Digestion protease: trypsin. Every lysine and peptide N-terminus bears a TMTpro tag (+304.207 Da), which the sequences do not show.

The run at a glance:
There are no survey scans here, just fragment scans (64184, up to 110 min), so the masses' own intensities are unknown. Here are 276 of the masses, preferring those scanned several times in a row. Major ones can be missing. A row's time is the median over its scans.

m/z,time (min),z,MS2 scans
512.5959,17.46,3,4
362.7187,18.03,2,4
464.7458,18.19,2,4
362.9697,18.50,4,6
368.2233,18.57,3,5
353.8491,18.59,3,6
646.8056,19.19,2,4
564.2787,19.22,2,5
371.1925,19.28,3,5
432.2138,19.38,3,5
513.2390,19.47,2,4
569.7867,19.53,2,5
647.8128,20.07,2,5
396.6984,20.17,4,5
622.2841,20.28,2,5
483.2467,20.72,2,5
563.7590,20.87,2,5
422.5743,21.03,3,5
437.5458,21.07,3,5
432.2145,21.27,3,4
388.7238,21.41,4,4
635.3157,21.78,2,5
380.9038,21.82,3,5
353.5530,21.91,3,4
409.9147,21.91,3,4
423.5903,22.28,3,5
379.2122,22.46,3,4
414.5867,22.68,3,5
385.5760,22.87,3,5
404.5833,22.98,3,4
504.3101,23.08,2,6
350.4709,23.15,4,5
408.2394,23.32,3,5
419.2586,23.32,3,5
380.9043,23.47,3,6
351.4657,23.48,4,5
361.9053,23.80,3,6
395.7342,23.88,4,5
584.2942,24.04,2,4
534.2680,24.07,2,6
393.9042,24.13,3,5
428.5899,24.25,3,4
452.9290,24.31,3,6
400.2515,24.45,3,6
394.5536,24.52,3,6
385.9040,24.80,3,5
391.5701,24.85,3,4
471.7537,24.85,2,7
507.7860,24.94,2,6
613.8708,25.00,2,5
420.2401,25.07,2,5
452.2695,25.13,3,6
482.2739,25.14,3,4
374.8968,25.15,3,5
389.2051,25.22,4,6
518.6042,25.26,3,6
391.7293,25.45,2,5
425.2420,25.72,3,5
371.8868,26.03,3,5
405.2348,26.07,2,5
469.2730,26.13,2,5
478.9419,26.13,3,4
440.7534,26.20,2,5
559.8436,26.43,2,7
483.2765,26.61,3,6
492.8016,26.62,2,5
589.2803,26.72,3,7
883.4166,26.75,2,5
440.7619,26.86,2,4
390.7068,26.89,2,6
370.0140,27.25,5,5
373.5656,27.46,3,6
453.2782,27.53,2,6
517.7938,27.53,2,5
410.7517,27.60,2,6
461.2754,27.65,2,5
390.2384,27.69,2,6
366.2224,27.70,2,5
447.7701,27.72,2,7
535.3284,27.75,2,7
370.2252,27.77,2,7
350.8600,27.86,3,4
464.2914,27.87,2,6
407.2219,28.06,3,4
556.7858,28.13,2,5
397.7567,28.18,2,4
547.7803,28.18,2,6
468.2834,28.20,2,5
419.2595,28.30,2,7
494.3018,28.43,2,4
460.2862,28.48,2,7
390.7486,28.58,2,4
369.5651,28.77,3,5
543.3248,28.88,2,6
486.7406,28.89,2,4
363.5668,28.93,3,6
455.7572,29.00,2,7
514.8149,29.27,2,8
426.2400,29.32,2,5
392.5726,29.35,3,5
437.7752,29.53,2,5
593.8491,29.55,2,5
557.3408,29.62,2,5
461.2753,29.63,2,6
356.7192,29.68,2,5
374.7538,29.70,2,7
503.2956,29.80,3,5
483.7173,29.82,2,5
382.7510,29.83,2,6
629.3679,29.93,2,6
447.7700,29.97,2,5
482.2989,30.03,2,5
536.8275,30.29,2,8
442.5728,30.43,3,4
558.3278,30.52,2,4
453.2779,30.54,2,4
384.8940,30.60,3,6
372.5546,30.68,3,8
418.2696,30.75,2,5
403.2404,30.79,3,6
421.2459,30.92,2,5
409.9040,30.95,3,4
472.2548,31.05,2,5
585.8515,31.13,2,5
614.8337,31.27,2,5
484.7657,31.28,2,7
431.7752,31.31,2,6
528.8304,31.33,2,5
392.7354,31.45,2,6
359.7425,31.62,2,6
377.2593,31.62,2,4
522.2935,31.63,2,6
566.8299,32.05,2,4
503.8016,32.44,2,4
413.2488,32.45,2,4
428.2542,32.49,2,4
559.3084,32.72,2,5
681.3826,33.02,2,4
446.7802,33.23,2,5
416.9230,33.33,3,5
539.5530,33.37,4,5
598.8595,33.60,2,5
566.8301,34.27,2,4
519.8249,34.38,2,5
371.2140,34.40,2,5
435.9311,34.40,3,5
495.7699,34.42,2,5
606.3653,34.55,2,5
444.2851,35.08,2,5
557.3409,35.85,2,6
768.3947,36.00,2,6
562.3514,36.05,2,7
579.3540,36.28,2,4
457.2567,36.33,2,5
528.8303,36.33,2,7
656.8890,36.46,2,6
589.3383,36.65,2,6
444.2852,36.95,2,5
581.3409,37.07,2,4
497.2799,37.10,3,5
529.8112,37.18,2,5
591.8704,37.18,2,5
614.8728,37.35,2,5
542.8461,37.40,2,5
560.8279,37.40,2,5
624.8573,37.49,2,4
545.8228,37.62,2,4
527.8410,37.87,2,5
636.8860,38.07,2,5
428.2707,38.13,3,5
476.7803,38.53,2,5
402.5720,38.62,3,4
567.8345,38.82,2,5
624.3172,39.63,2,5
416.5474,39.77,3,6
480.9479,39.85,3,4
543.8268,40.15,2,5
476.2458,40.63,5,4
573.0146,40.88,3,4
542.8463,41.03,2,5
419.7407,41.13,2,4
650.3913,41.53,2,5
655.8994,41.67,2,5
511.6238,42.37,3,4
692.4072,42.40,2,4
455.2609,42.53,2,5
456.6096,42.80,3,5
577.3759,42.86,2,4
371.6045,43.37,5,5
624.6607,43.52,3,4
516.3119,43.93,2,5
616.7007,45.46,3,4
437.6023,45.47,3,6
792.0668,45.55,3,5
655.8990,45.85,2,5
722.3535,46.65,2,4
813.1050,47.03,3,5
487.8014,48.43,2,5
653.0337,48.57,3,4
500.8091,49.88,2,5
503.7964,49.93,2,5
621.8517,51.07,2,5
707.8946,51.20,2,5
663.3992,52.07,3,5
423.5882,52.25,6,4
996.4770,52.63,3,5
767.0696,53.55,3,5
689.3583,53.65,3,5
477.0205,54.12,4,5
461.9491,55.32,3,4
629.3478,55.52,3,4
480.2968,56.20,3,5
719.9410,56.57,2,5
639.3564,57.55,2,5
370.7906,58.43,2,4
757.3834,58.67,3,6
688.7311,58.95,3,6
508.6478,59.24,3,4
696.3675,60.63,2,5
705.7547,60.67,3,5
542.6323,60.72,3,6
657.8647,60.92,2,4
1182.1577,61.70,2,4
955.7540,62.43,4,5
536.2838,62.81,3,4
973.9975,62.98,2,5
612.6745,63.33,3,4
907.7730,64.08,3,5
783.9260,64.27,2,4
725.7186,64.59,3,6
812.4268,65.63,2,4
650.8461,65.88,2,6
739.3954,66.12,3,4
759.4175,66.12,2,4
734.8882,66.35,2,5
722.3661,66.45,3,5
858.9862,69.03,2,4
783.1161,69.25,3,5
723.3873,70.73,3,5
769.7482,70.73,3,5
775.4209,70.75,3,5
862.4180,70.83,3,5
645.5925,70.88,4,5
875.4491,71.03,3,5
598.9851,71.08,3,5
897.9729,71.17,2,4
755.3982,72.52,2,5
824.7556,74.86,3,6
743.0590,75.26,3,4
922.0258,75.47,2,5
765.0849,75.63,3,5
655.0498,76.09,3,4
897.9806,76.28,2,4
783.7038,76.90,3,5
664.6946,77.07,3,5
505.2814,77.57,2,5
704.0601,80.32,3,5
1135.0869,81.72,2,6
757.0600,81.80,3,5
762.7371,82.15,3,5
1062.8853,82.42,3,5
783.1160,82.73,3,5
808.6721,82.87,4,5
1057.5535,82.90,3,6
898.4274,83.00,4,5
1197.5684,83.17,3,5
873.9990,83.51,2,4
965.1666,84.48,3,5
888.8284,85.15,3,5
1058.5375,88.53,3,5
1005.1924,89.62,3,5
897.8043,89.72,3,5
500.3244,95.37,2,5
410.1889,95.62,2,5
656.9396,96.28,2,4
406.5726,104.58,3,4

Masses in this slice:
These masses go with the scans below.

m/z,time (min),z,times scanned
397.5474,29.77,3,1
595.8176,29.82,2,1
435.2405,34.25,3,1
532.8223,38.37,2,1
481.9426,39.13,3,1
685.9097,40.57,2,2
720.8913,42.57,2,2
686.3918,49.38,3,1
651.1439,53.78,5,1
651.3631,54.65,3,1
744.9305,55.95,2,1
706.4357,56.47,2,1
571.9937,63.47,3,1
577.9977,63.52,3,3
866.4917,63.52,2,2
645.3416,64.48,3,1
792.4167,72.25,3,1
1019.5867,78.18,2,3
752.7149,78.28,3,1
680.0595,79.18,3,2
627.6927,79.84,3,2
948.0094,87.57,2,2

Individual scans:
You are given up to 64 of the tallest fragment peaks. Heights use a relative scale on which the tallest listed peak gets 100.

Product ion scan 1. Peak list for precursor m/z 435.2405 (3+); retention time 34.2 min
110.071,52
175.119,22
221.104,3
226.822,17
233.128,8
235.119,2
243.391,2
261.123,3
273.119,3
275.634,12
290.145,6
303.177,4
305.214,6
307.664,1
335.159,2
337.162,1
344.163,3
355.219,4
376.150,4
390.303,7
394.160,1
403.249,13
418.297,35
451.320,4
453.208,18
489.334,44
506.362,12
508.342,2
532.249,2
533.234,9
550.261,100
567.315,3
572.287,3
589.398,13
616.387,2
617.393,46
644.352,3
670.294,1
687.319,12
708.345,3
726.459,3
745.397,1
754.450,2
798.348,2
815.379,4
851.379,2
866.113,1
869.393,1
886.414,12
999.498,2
Possible sequences:
1. LAQHPYDR, 99%
Assigned peaks:
y1 175.119
y2 290.145
y3 453.208
y4 550.261
y4^2 275.634
y5 687.319
y5^2 344.163
y6 815.379
y7 886.414
b1 418.297
b2 489.334
b3 617.393
b4 754.450
y2-NH3 273.119
y4-H2O 532.249
y4-NH3 533.234
y5-NH3 670.294
y5-H2O^2 335.159
y6-NH3 798.348
y7-NH3 869.393
a1 390.303
a3 589.398
a4 726.459
int. PY-CO 233.128
int. HP 235.119
int. PY 261.123
int. AQH 337.162
int. PYD 376.150
imm(H) 110.071
whole tag 305.214

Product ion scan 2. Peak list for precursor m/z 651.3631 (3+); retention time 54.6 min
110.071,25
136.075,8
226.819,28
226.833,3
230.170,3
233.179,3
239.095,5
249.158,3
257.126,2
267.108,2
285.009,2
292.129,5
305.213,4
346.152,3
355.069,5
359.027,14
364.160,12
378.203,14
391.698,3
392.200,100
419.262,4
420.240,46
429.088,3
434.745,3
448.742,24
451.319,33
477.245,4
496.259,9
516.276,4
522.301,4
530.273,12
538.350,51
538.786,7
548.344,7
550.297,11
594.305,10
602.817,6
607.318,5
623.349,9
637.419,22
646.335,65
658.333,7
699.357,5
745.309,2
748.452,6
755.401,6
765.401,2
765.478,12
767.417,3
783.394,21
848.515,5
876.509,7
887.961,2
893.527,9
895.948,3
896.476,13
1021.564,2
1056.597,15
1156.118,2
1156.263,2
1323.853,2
Possible sequences:
1. DPEHIYQQVSK, 99%
Assigned peaks:
y1 451.319
y2 538.350
y3 637.419
y4 765.478
y5 893.527
y6 1056.597
b1 420.240
b3 646.335
b4 783.394
b4^2 392.200
b5 896.476
b5^2 448.742
b6^2 530.273
b7^2 594.305
b8^2 658.333
y4-NH3 748.452
y5-NH3 876.509
b9-NH3^2 699.357
a4 755.401
int. QQ 257.126
int. EH 267.108
int. YQ 292.129
int. PEH-H2O 346.152
int. PEH 364.160
int. PEHI 477.245
imm(H) 110.071
imm(Y) 136.075
whole tag 305.213

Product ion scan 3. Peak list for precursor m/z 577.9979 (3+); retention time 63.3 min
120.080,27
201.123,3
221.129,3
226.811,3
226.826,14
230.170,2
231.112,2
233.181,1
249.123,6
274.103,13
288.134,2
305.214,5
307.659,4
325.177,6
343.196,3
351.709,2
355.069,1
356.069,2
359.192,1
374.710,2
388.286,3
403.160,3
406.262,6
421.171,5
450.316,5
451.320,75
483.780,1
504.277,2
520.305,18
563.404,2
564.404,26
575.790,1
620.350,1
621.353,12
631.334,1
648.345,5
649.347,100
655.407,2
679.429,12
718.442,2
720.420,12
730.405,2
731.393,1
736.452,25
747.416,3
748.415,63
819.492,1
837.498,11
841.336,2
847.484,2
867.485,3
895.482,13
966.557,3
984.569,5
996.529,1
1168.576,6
Possible sequences:
1. TNEVFTGDIK, 99%
Assigned peaks:
y1 451.320
y2 564.404
y3 679.429
y4 736.452
y5 837.498
y6 984.569
b1 406.262
b2 520.305
b3 649.347
b4 748.415
b5 895.482
b6 996.529
b8 1168.576
y4-H2O 718.442
y5-H2O 819.492
y6-H2O 966.557
y6-H2O^2 483.780
b3-H2O 631.334
b4-H2O 730.405
b4-NH3 731.393
a3 621.353
a4 720.420
a5 867.485
int. FT-CO 221.129
int. FT-H2O 231.112
int. FT 249.123
int. TGD 274.103
int. FTGD 421.171
imm(F) 120.080
whole tag 305.214

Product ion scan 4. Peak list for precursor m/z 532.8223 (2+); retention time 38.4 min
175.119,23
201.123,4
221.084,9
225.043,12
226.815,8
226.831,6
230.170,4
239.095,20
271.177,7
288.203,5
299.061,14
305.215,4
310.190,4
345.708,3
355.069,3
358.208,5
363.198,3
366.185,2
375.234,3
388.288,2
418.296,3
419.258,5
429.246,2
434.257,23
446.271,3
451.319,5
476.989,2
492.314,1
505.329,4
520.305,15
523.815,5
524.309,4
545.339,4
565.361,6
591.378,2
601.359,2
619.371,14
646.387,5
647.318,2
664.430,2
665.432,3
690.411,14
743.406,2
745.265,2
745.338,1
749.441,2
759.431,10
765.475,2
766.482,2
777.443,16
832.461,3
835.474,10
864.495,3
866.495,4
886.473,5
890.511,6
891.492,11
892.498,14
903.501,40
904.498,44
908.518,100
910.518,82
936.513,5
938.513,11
Possible sequences:
1. NTVASIR, 99%
Assigned peaks:
y1 175.119
y2 288.203
y3 375.234
y4 446.271
y5 545.339
y6 646.387
b1 419.258
b2 520.305
b3 619.371
b4 690.411
b5 777.443
y2-NH3 271.177
y3-NH3 358.208
y4-NH3 429.246
b3-H2O 601.359
b5-H2O 759.431
a2 492.314
a3 591.378
a5 749.441
precursor-H2O^2 523.815
precursor-NH3^2 524.309
whole tag 305.215

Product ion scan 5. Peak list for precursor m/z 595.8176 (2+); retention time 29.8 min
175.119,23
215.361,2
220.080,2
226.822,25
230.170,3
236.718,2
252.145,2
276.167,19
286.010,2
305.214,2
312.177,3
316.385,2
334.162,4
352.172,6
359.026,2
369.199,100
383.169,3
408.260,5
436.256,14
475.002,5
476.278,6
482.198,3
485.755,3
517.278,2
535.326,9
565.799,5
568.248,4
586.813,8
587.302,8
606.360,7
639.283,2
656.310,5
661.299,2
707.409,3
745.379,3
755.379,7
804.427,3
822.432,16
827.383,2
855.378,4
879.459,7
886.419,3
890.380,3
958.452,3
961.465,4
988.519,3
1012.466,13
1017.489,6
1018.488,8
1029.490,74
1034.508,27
Possible sequences:
1. MVATDGHR, 99%
Assigned peaks:
y1 175.119
y2 312.177
y3 369.199
y6 656.310
y7 755.379
b1 436.256
b2 535.326
b3 606.360
b4 707.409
b5 822.432
b6 879.459
y3-NH3 352.172
y5-NH3 568.248
y6-NH3 639.283
b5-H2O 804.427
a1 408.260
precursor-H2O^2 586.813
precursor-NH3^2 587.302
whole tag 305.214

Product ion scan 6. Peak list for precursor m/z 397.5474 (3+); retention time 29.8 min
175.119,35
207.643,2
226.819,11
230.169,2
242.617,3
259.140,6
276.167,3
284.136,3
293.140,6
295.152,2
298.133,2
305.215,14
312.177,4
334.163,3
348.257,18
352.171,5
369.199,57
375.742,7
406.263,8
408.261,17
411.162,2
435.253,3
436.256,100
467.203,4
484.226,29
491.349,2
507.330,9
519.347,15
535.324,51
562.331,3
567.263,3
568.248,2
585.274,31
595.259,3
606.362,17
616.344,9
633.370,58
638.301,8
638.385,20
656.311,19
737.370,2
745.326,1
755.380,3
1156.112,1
The same neutral mass as scan 5, at another charge and at about the same time. The peaks in common include scan 5's b1, b2, b3, y1, y2, y3, y6 and y7.
Possible sequences:
1. MVATDGHR, 99%
Assigned peaks:
y1 175.119
y2 312.177
y3 369.199
y4 484.226
y4^2 242.617
y5 585.274
y5^2 293.140
y6 656.311
y7 755.380
b1 436.256
b2 535.324
b3 606.362
y2-NH3 295.152
y3-NH3 352.171
y4-NH3 467.203
y5-H2O 567.263
y5-NH3 568.248
y5-H2O^2 284.136
y6-H2O 638.301
y7-H2O 737.370
a1 408.261
a2 507.330
int. TDGH 411.162
whole tag 305.215

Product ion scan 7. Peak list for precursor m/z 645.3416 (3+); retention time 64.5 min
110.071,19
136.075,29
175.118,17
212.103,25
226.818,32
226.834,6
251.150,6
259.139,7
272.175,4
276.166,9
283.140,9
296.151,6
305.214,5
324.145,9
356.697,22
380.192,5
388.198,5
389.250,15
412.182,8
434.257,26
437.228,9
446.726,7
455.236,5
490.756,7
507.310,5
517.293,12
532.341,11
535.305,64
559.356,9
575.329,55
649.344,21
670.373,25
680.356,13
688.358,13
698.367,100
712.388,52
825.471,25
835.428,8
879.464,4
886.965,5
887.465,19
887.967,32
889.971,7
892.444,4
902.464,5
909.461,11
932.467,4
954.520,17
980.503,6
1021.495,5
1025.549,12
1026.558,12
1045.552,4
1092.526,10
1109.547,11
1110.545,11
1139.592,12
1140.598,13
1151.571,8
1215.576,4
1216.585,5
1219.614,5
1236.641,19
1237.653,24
Possible sequences:
1. ETYPNAEIHWITR, 99%
Assigned peaks:
y1 175.118
y2 276.166
y3 389.250
y4 575.329
y5 712.388
y5^2 356.697
y6 825.471
y7 954.520
y8 1025.549
y9 1139.592
y10 1236.641
b1 434.257
b2 535.305
b3 698.367
b5 909.461
b6 980.503
b7 1109.547
y2-NH3 259.139
y10-NH3 1219.614
b2-H2O 517.293
b5-NH3 892.444
a2 507.310
a3 670.373
int. PN 212.103
int. IH 251.150
int. PNA 283.140
int. HW-CO 296.151
int. HW 324.145
int. EIH 380.192
int. PNAE 412.182
int. IHW 437.228
imm(H) 110.071
imm(Y) 136.075
whole tag 305.214
y8 13C 1026.558
b7 13C 1110.545
y9 13C 1140.598
y10 13C 1237.653

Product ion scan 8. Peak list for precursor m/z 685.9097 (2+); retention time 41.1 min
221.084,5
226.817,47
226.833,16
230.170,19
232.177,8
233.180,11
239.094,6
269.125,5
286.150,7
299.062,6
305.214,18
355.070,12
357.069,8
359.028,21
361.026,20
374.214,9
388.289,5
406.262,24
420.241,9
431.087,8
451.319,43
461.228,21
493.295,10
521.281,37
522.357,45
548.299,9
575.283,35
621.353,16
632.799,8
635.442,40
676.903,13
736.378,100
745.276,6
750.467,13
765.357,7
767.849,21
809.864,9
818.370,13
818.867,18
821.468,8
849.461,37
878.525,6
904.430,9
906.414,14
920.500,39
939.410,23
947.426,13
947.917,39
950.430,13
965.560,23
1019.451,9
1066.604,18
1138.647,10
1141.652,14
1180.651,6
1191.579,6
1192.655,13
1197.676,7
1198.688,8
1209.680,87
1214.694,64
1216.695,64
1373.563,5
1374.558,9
Possible sequences:
1. TSQDIAK, 99%
Assigned peaks:
y1 451.319
y2 522.357
y3 635.442
y4 750.467
y5 878.525
y6 965.560
b1 406.262
b2 493.295
b3 621.353
b4 736.378
b5 849.461
b6 920.500
a5 821.468
precursor-H2O^2 676.903
whole tag 305.214
Likely also present: DQNEDIDREDFAQR, 3+, precursor 685.66. Ions: y3 374.214, y4 521.281, b2 548.299, y6 765.357, b5 906.414

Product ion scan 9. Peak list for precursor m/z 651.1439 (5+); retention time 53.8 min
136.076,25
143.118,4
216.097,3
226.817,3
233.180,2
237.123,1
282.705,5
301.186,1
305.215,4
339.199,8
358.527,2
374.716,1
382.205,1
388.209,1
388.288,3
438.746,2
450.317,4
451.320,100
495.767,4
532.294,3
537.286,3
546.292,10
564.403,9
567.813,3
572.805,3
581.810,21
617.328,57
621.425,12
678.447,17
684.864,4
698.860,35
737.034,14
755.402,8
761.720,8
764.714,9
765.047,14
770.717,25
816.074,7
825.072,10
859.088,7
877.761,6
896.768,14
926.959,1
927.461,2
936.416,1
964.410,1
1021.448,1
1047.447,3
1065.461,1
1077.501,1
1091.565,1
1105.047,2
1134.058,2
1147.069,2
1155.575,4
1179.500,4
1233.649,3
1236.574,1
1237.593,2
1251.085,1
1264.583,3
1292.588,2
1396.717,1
Possible sequences:
1. RTDAQNTAAYIGNGDRAETYTGGLK, 99%
Assigned peaks:
y1 451.320
y2 564.403
y2^2 282.705
y3 621.425
y4 678.447
b3^2 339.199
b4^2 374.716
b5^2 438.746
b6^2 495.767
b7 1091.565
b7^2 546.292
b8^2 581.810
b9 1233.649
b9^2 617.328
b10 1396.717
b10^2 698.860
b11^2 755.402
b15^2 926.959
b18^2 1105.047
b18^3 737.034
b19^2 1155.575
b19^3 770.717
b20^3 825.072
b22^3 877.761
b23^3 896.768
b7-H2O^2 537.286
b8-H2O^2 572.805
b19-NH3^2 1147.069
int. NT 216.097
imm(Y) 136.076
whole tag 305.215
b15^2 13C 927.461

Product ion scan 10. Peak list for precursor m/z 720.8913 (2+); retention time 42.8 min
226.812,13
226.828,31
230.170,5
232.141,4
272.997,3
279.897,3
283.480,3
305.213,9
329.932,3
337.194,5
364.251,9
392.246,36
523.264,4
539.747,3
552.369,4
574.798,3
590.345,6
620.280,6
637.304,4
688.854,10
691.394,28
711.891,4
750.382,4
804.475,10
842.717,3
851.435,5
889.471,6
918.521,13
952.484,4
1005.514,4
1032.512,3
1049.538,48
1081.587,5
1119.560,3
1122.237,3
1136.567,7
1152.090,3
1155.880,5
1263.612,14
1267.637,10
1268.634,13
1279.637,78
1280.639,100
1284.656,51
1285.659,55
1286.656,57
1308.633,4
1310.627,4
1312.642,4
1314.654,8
Possible sequences:
1. SPTTLNYQGR, 99%
Assigned peaks:
y2 232.141
y4 523.264
y5 637.304
y6 750.382
y7 851.435
y8 952.484
y9 1049.538
b1 392.246
b3 590.345
b4 691.394
b5 804.475
b6 918.521
b7 1081.587
y5-NH3 620.280
y9-NH3 1032.512
a1 364.251
precursor-H2O^2 711.891
whole tag 305.213

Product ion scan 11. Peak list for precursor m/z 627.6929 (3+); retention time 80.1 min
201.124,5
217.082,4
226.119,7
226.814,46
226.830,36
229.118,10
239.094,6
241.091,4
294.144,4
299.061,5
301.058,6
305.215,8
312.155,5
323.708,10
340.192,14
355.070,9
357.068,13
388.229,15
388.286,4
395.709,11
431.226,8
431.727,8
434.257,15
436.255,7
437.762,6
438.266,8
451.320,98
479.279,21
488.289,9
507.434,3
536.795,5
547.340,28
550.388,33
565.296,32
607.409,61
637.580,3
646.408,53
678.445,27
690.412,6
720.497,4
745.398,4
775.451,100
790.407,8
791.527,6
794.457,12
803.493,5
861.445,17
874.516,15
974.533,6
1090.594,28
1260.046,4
Possible sequences:
1. MQ[Deamidated]PQAIIDEVK, 98%
Assigned peaks:
y1 451.320
y2 550.388
y4 794.457
b1 436.255
b2 565.296
b4 790.407
b5 861.445
b6 974.533
whole tag 305.215

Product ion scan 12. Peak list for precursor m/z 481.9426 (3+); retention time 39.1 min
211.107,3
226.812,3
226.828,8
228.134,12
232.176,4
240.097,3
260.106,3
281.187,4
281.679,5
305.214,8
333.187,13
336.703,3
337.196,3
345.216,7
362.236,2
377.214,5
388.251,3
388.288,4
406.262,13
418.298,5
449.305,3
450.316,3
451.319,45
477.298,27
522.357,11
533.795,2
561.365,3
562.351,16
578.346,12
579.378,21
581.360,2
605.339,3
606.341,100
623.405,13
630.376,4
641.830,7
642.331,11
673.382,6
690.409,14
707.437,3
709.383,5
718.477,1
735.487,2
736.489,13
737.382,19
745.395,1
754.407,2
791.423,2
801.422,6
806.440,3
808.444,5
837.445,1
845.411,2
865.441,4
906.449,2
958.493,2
Possible sequences:
1. TAEMQQK, 99%
Assigned peaks:
y1 451.319
y2 579.378
y3 707.437
b1 406.262
b2 477.298
b3 606.341
b4 737.382
b5 865.441
y2-H2O 561.365
y2-NH3 562.351
y2-NH3^2 281.679
y3-NH3 690.409
a2 449.305
a3 578.346
a4 709.383
a5 837.445
int. MQ 260.106
whole tag 305.214

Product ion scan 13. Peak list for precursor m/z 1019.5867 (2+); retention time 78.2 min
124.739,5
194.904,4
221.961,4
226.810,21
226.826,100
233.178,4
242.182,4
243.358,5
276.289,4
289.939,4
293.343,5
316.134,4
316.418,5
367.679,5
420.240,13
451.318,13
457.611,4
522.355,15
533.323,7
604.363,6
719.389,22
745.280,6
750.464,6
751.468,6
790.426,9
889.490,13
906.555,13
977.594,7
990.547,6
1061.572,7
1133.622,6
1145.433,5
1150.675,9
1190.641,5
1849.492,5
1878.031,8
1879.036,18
Possible sequences:
1. DIADAVTAAGVEVAK, 99%
Assigned peaks:
y1 451.318
y2 522.355
y4 750.464
y6 906.555
y7 977.594
b1 420.240
b2 533.323
b3 604.363
b4 719.389
b5 790.426
b6 889.490
b7 990.547
b8 1061.572

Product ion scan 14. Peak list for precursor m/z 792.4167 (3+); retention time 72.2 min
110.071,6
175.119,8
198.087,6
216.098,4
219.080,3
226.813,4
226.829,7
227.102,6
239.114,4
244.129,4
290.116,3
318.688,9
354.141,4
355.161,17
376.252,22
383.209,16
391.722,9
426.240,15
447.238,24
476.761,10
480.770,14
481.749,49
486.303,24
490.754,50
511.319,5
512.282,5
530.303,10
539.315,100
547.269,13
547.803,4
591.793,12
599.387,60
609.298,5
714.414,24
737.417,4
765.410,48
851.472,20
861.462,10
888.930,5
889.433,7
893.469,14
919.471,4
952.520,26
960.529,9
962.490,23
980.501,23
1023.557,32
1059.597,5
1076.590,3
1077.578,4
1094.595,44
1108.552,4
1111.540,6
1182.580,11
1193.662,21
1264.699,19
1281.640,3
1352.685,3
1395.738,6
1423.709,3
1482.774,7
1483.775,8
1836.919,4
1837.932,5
Possible sequences:
1. AYPEQSMAVAATHDLPTLR, 99%
Assigned peaks:
y1 175.119
y4 486.303
y5 599.387
y6 714.414
y7 851.472
y7^2 426.240
y8 952.520
y8^2 476.761
y9 1023.557
y9^2 512.282
y10 1094.595
y10^2 547.803
y11 1193.662
y12 1264.699
y13 1395.738
y14 1482.774
y17 1836.919
b1 376.252
b2 539.315
b4 765.410
b5 893.469
b6 980.501
b7 1111.540
b8 1182.580
b9 1281.640
b10 1352.685
b11 1423.709
b14^2 888.930
y10-H2O 1076.590
b6-H2O 962.490
a2 511.319
a4 737.417
int. QS-H2O 198.087
int. QS 216.098
int. SM 219.080
int. PE 227.102
int. TH 239.114
int. AAT 244.129
int. SMA 290.116
int. THD 354.141
int. PEQ 355.161
imm(H) 110.071
b14^2 13C 889.433
y14 13C 1483.775
y17 13C 1837.932

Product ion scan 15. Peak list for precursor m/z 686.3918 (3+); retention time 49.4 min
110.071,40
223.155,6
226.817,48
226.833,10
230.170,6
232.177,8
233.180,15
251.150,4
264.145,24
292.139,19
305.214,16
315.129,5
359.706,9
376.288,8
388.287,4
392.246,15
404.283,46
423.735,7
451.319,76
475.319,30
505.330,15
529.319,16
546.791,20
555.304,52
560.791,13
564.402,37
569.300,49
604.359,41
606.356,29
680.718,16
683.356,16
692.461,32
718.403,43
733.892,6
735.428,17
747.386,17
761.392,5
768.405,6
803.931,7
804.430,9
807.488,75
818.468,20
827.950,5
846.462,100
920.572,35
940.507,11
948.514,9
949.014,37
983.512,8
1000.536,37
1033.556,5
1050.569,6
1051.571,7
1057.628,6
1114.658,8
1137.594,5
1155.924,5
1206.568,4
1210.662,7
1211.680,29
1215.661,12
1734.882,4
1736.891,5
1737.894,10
Possible sequences:
1. VAENQPGHIDQIK, 99%
Assigned peaks:
y1 451.319
y2 564.402
y3 692.461
y4 807.488
y5 920.572
y6 1057.628
y6^2 529.319
y7 1114.658
y8^2 606.356
b1 404.283
b2 475.319
b3 604.359
b4 718.403
b5 846.462
b7 1000.536
b8 1137.594
b8^2 569.300
b10^2 683.356
b11^2 747.386
b12^2 803.931
b7-NH3 983.512
b8-NH3^2 560.791
a1 376.288
a5 818.468
precursor-NH3^3 680.718
int. HI-CO 223.155
int. HI 251.150
int. PGH 292.139
int. AEN 315.129
imm(H) 110.071
whole tag 305.214
b12^2 13C 804.430

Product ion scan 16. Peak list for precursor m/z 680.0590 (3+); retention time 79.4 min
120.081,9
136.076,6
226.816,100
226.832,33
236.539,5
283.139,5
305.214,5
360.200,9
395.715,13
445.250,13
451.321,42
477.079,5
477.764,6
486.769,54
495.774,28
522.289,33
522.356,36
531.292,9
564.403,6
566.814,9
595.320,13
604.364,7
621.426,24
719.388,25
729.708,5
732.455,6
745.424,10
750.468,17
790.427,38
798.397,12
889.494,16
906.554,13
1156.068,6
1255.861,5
The same neutral mass as scan 13, in a different charge state. The peaks in common include scan 13's b3, b4, b5, b6, y1, y2, y4 and y6.
Possible sequences:
1. DIADAVTAAGVEVAK, 99%
Assigned peaks:
y1 451.321
y2 522.356
y3 621.426
y4 750.468
y6 906.554
b3 604.364
b4 719.388
b5 790.427
b6 889.494
y4-H2O 732.455
whole tag 305.214

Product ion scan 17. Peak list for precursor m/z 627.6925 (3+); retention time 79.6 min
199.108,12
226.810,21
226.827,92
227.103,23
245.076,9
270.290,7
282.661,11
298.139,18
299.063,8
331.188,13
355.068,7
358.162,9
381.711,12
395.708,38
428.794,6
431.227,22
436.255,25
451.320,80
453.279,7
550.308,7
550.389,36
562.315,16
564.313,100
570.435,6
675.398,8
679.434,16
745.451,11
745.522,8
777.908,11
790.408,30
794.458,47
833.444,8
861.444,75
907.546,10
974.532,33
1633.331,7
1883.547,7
Same precursor as scan 11 and at about the same time. A modification may sit on another residue here, which would move the fragments between the two sites. Recurring here: scan 11's b1, b4, b5, b6, y1, y2 and y4.
Possible sequences:
1. MQPQ[Deamidated]AIIDEVK, 99%
Assigned peaks:
y1 451.320
y2 550.389
y3 679.434
y4 794.458
y5 907.546
b1 436.255
b2 564.313
b4 790.408
b5 861.444
b6 974.532
int. PQ[Deamidated]-CO 199.108
int. PQ[Deamidated] 227.103
int. DE 245.076
int. PQ[Deamidated]A 298.139
int. IDE 358.162

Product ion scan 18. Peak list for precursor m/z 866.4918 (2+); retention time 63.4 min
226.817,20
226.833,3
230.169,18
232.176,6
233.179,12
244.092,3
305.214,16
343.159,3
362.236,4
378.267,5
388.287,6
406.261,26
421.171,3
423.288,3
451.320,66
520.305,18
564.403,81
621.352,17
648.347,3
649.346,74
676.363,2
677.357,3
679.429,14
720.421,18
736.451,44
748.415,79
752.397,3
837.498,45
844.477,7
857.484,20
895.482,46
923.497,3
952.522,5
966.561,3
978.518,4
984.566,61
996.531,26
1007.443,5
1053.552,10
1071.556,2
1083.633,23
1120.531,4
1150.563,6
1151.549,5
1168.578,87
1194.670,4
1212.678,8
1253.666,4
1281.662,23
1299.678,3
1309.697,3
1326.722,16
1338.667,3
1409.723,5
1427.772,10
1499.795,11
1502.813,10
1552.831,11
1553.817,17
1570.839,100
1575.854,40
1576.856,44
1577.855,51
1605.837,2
The same neutral mass as scan 3, at another charge and at about the same time. The peaks in common include that scan's b6, b8, y1, y2, y3, y4, y5 and y6.
Possible sequences:
1. TNEVFTGDIK, 99%
Assigned peaks:
y1 451.320
y2 564.403
y3 679.429
y4 736.451
y5 837.498
y6 984.566
y7 1083.633
y8 1212.678
y9 1326.722
b1 406.261
b2 520.305
b3 649.346
b4 748.415
b5 895.482
b6 996.531
b7 1053.552
b8 1168.578
b9 1281.662
y6-H2O 966.561
y8-H2O 1194.670
y9-NH3 1309.697
b6-H2O 978.518
b8-H2O 1150.563
b8-NH3 1151.549
a1 378.267
a3 621.352
a4 720.421
a9 1253.666
precursor-H2O^2 857.484
int. NE 244.092
int. NEV 343.159
int. FTGD 421.171
whole tag 305.214

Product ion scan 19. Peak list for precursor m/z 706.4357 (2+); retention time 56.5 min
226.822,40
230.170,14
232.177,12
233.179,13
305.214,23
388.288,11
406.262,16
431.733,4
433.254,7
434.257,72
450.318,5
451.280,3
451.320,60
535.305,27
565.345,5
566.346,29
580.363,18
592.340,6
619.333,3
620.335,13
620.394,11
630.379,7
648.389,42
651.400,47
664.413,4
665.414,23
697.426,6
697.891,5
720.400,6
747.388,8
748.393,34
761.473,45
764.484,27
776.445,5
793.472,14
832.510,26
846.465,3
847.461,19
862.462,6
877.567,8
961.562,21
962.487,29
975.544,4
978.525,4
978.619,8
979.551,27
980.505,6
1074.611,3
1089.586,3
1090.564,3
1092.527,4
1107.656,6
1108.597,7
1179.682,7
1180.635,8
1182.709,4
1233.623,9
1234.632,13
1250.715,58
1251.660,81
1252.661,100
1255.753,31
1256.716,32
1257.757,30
Possible sequences:
1. ETIIAEK, 90%
Assigned peaks:
y1 451.320
y2 580.363
y3 651.400
y4 764.484
y5 877.567
y6 978.619
b1 434.257
b2 535.305
b3 648.389
b4 761.473
b5 832.510
b6 961.562
b3-H2O 630.379
a1 406.262
a3 620.394
precursor-H2O^2 697.426
whole tag 305.214

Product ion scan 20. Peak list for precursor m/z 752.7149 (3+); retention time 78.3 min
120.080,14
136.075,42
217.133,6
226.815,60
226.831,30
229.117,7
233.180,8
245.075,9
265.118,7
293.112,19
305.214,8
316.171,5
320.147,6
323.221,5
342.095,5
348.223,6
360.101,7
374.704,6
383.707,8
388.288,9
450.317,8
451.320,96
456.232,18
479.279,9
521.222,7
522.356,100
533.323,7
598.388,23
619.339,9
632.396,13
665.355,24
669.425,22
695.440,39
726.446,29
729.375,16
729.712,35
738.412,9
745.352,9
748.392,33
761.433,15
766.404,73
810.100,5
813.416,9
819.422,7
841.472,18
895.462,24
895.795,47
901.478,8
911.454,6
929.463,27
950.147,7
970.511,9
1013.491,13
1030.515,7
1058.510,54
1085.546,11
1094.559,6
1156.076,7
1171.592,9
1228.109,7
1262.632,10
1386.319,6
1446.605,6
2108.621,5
Possible sequences:
1. SSWTYELDEN[Deamidated]GFAK, 99%
Assigned peaks:
y1 451.320
y2 522.356
y3 669.425
y4 726.446
y5 841.472
y6 970.511
y7 1085.546
b2 479.279
b3 665.355
b4 766.404
b5 929.463
b6 1058.510
b7 1171.592
b4-H2O 748.392
b5-H2O 911.454
a4 738.412
a5 901.478
a6 1030.515
int. LD 229.117
int. DE 245.075
int. TY 265.118
int. YE 293.112
int. DEN[Deamidated]-H2O 342.095
int. DEN[Deamidated] 360.101
int. YELD 521.222
imm(F) 120.080
imm(Y) 136.075
whole tag 305.214

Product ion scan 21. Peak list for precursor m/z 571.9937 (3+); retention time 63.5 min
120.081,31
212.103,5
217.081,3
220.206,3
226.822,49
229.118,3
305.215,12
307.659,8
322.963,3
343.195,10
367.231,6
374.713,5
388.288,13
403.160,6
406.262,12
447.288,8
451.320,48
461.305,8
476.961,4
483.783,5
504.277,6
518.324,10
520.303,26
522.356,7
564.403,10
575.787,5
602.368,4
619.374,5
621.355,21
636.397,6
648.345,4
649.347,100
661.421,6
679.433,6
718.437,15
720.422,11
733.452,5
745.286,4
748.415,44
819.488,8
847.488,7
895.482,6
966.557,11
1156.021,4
Against scan 18, the neutral mass is about 18.01 Da lighter. Recurring here: that scan's b1, b2, b3, b4, b5, y1 and y2. Moved by the same mass: scan 18's y3 to 661.421, y4 to 718.437, y5 to 819.488, y6 to 966.557.
Possible sequences:
1. TNEVFTGD[Dehydrated]IK, 85%
Assigned peaks:
y1 451.320
y2 564.403
y3 661.421
y4 718.437
y5 819.488
y6 966.557
y6^2 483.783
b1 406.262
b2 520.303
b3 649.347
b4 748.415
b5 895.482
a3 621.355
a4 720.422
int. EV 229.118
int. FTGD[Dehydrated] 403.160
imm(F) 120.081
whole tag 305.215

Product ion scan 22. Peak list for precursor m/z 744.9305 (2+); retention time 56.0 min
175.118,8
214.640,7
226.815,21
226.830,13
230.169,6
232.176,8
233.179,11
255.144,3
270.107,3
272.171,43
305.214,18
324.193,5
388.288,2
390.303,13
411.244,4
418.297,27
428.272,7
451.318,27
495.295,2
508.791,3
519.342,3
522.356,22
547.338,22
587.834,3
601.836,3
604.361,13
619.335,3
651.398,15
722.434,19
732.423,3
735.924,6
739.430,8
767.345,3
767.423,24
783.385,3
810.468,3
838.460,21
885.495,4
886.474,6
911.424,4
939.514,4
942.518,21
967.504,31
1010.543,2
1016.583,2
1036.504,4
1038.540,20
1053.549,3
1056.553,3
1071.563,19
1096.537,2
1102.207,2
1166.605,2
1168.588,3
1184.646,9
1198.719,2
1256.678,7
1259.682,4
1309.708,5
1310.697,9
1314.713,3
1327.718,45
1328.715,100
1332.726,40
Possible sequences:
1. LEGYAEAK, 99%
Assigned peaks:
y1 451.318
y2 522.356
y3 651.398
y4 722.434
y5 885.495
y6 942.518
y7 1071.563
b1 418.297
b2 547.338
b3 604.361
b4 767.423
b5 838.460
b6 967.504
b7 1038.540
y7-H2O 1053.549
a1 390.303
a2 519.342
a4 739.430
a5 810.468
a6 939.514
a7 1010.543
precursor-H2O^2 735.924
whole tag 305.214

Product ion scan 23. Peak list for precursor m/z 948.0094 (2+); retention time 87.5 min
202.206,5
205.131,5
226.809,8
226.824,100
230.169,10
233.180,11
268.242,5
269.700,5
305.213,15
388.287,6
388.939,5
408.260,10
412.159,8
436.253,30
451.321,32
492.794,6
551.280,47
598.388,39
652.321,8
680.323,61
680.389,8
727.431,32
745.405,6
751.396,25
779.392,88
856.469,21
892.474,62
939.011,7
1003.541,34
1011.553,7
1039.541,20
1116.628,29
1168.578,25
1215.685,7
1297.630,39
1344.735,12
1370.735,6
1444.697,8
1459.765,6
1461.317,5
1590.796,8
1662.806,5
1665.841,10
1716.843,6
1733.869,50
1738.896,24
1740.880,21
Possible sequences:
1. MDEVIFEEFK, 99%
Assigned peaks:
y1 451.321
y2 598.388
y3 727.431
y4 856.469
y5 1003.541
y6 1116.628
y7 1215.685
y8 1344.735
y9 1459.765
b1 436.253
b2 551.280
b3 680.323
b4 779.392
b5 892.474
b6 1039.541
b7 1168.578
b8 1297.630
b9 1444.697
a1 408.260
a3 652.321
a4 751.396
a6 1011.553
precursor-H2O^2 939.011
whole tag 305.213

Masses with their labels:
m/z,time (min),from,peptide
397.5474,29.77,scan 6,MVATDGHR
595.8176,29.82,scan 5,MVATDGHR
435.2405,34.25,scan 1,LAQHPYDR
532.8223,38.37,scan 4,NTVASIR
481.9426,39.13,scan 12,TAEMQQK
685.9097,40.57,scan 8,TSQDIAK
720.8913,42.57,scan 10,SPTTLNYQGR
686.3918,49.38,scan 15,VAENQPGHIDQIK
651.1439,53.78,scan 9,RTDAQNTAAYIGNGDRAETYTGGLK
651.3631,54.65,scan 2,DPEHIYQQVSK
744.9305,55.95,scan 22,LEGYAEAK
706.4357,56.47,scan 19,ETIIAEK
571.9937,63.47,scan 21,TNEVFTGD[Dehydrated]IK
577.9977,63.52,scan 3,TNEVFTGDIK
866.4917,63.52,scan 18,TNEVFTGDIK
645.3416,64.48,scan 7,ETYPNAEIHWITR
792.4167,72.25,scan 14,AYPEQSMAVAATHDLPTLR
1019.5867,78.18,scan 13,DIADAVTAAGVEVAK
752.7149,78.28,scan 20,SSWTYELDEN[Deamidated]GFAK
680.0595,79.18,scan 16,DIADAVTAAGVEVAK
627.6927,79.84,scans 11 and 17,MQPQ[Deamidated]AIIDEVK
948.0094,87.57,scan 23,MDEVIFEEFK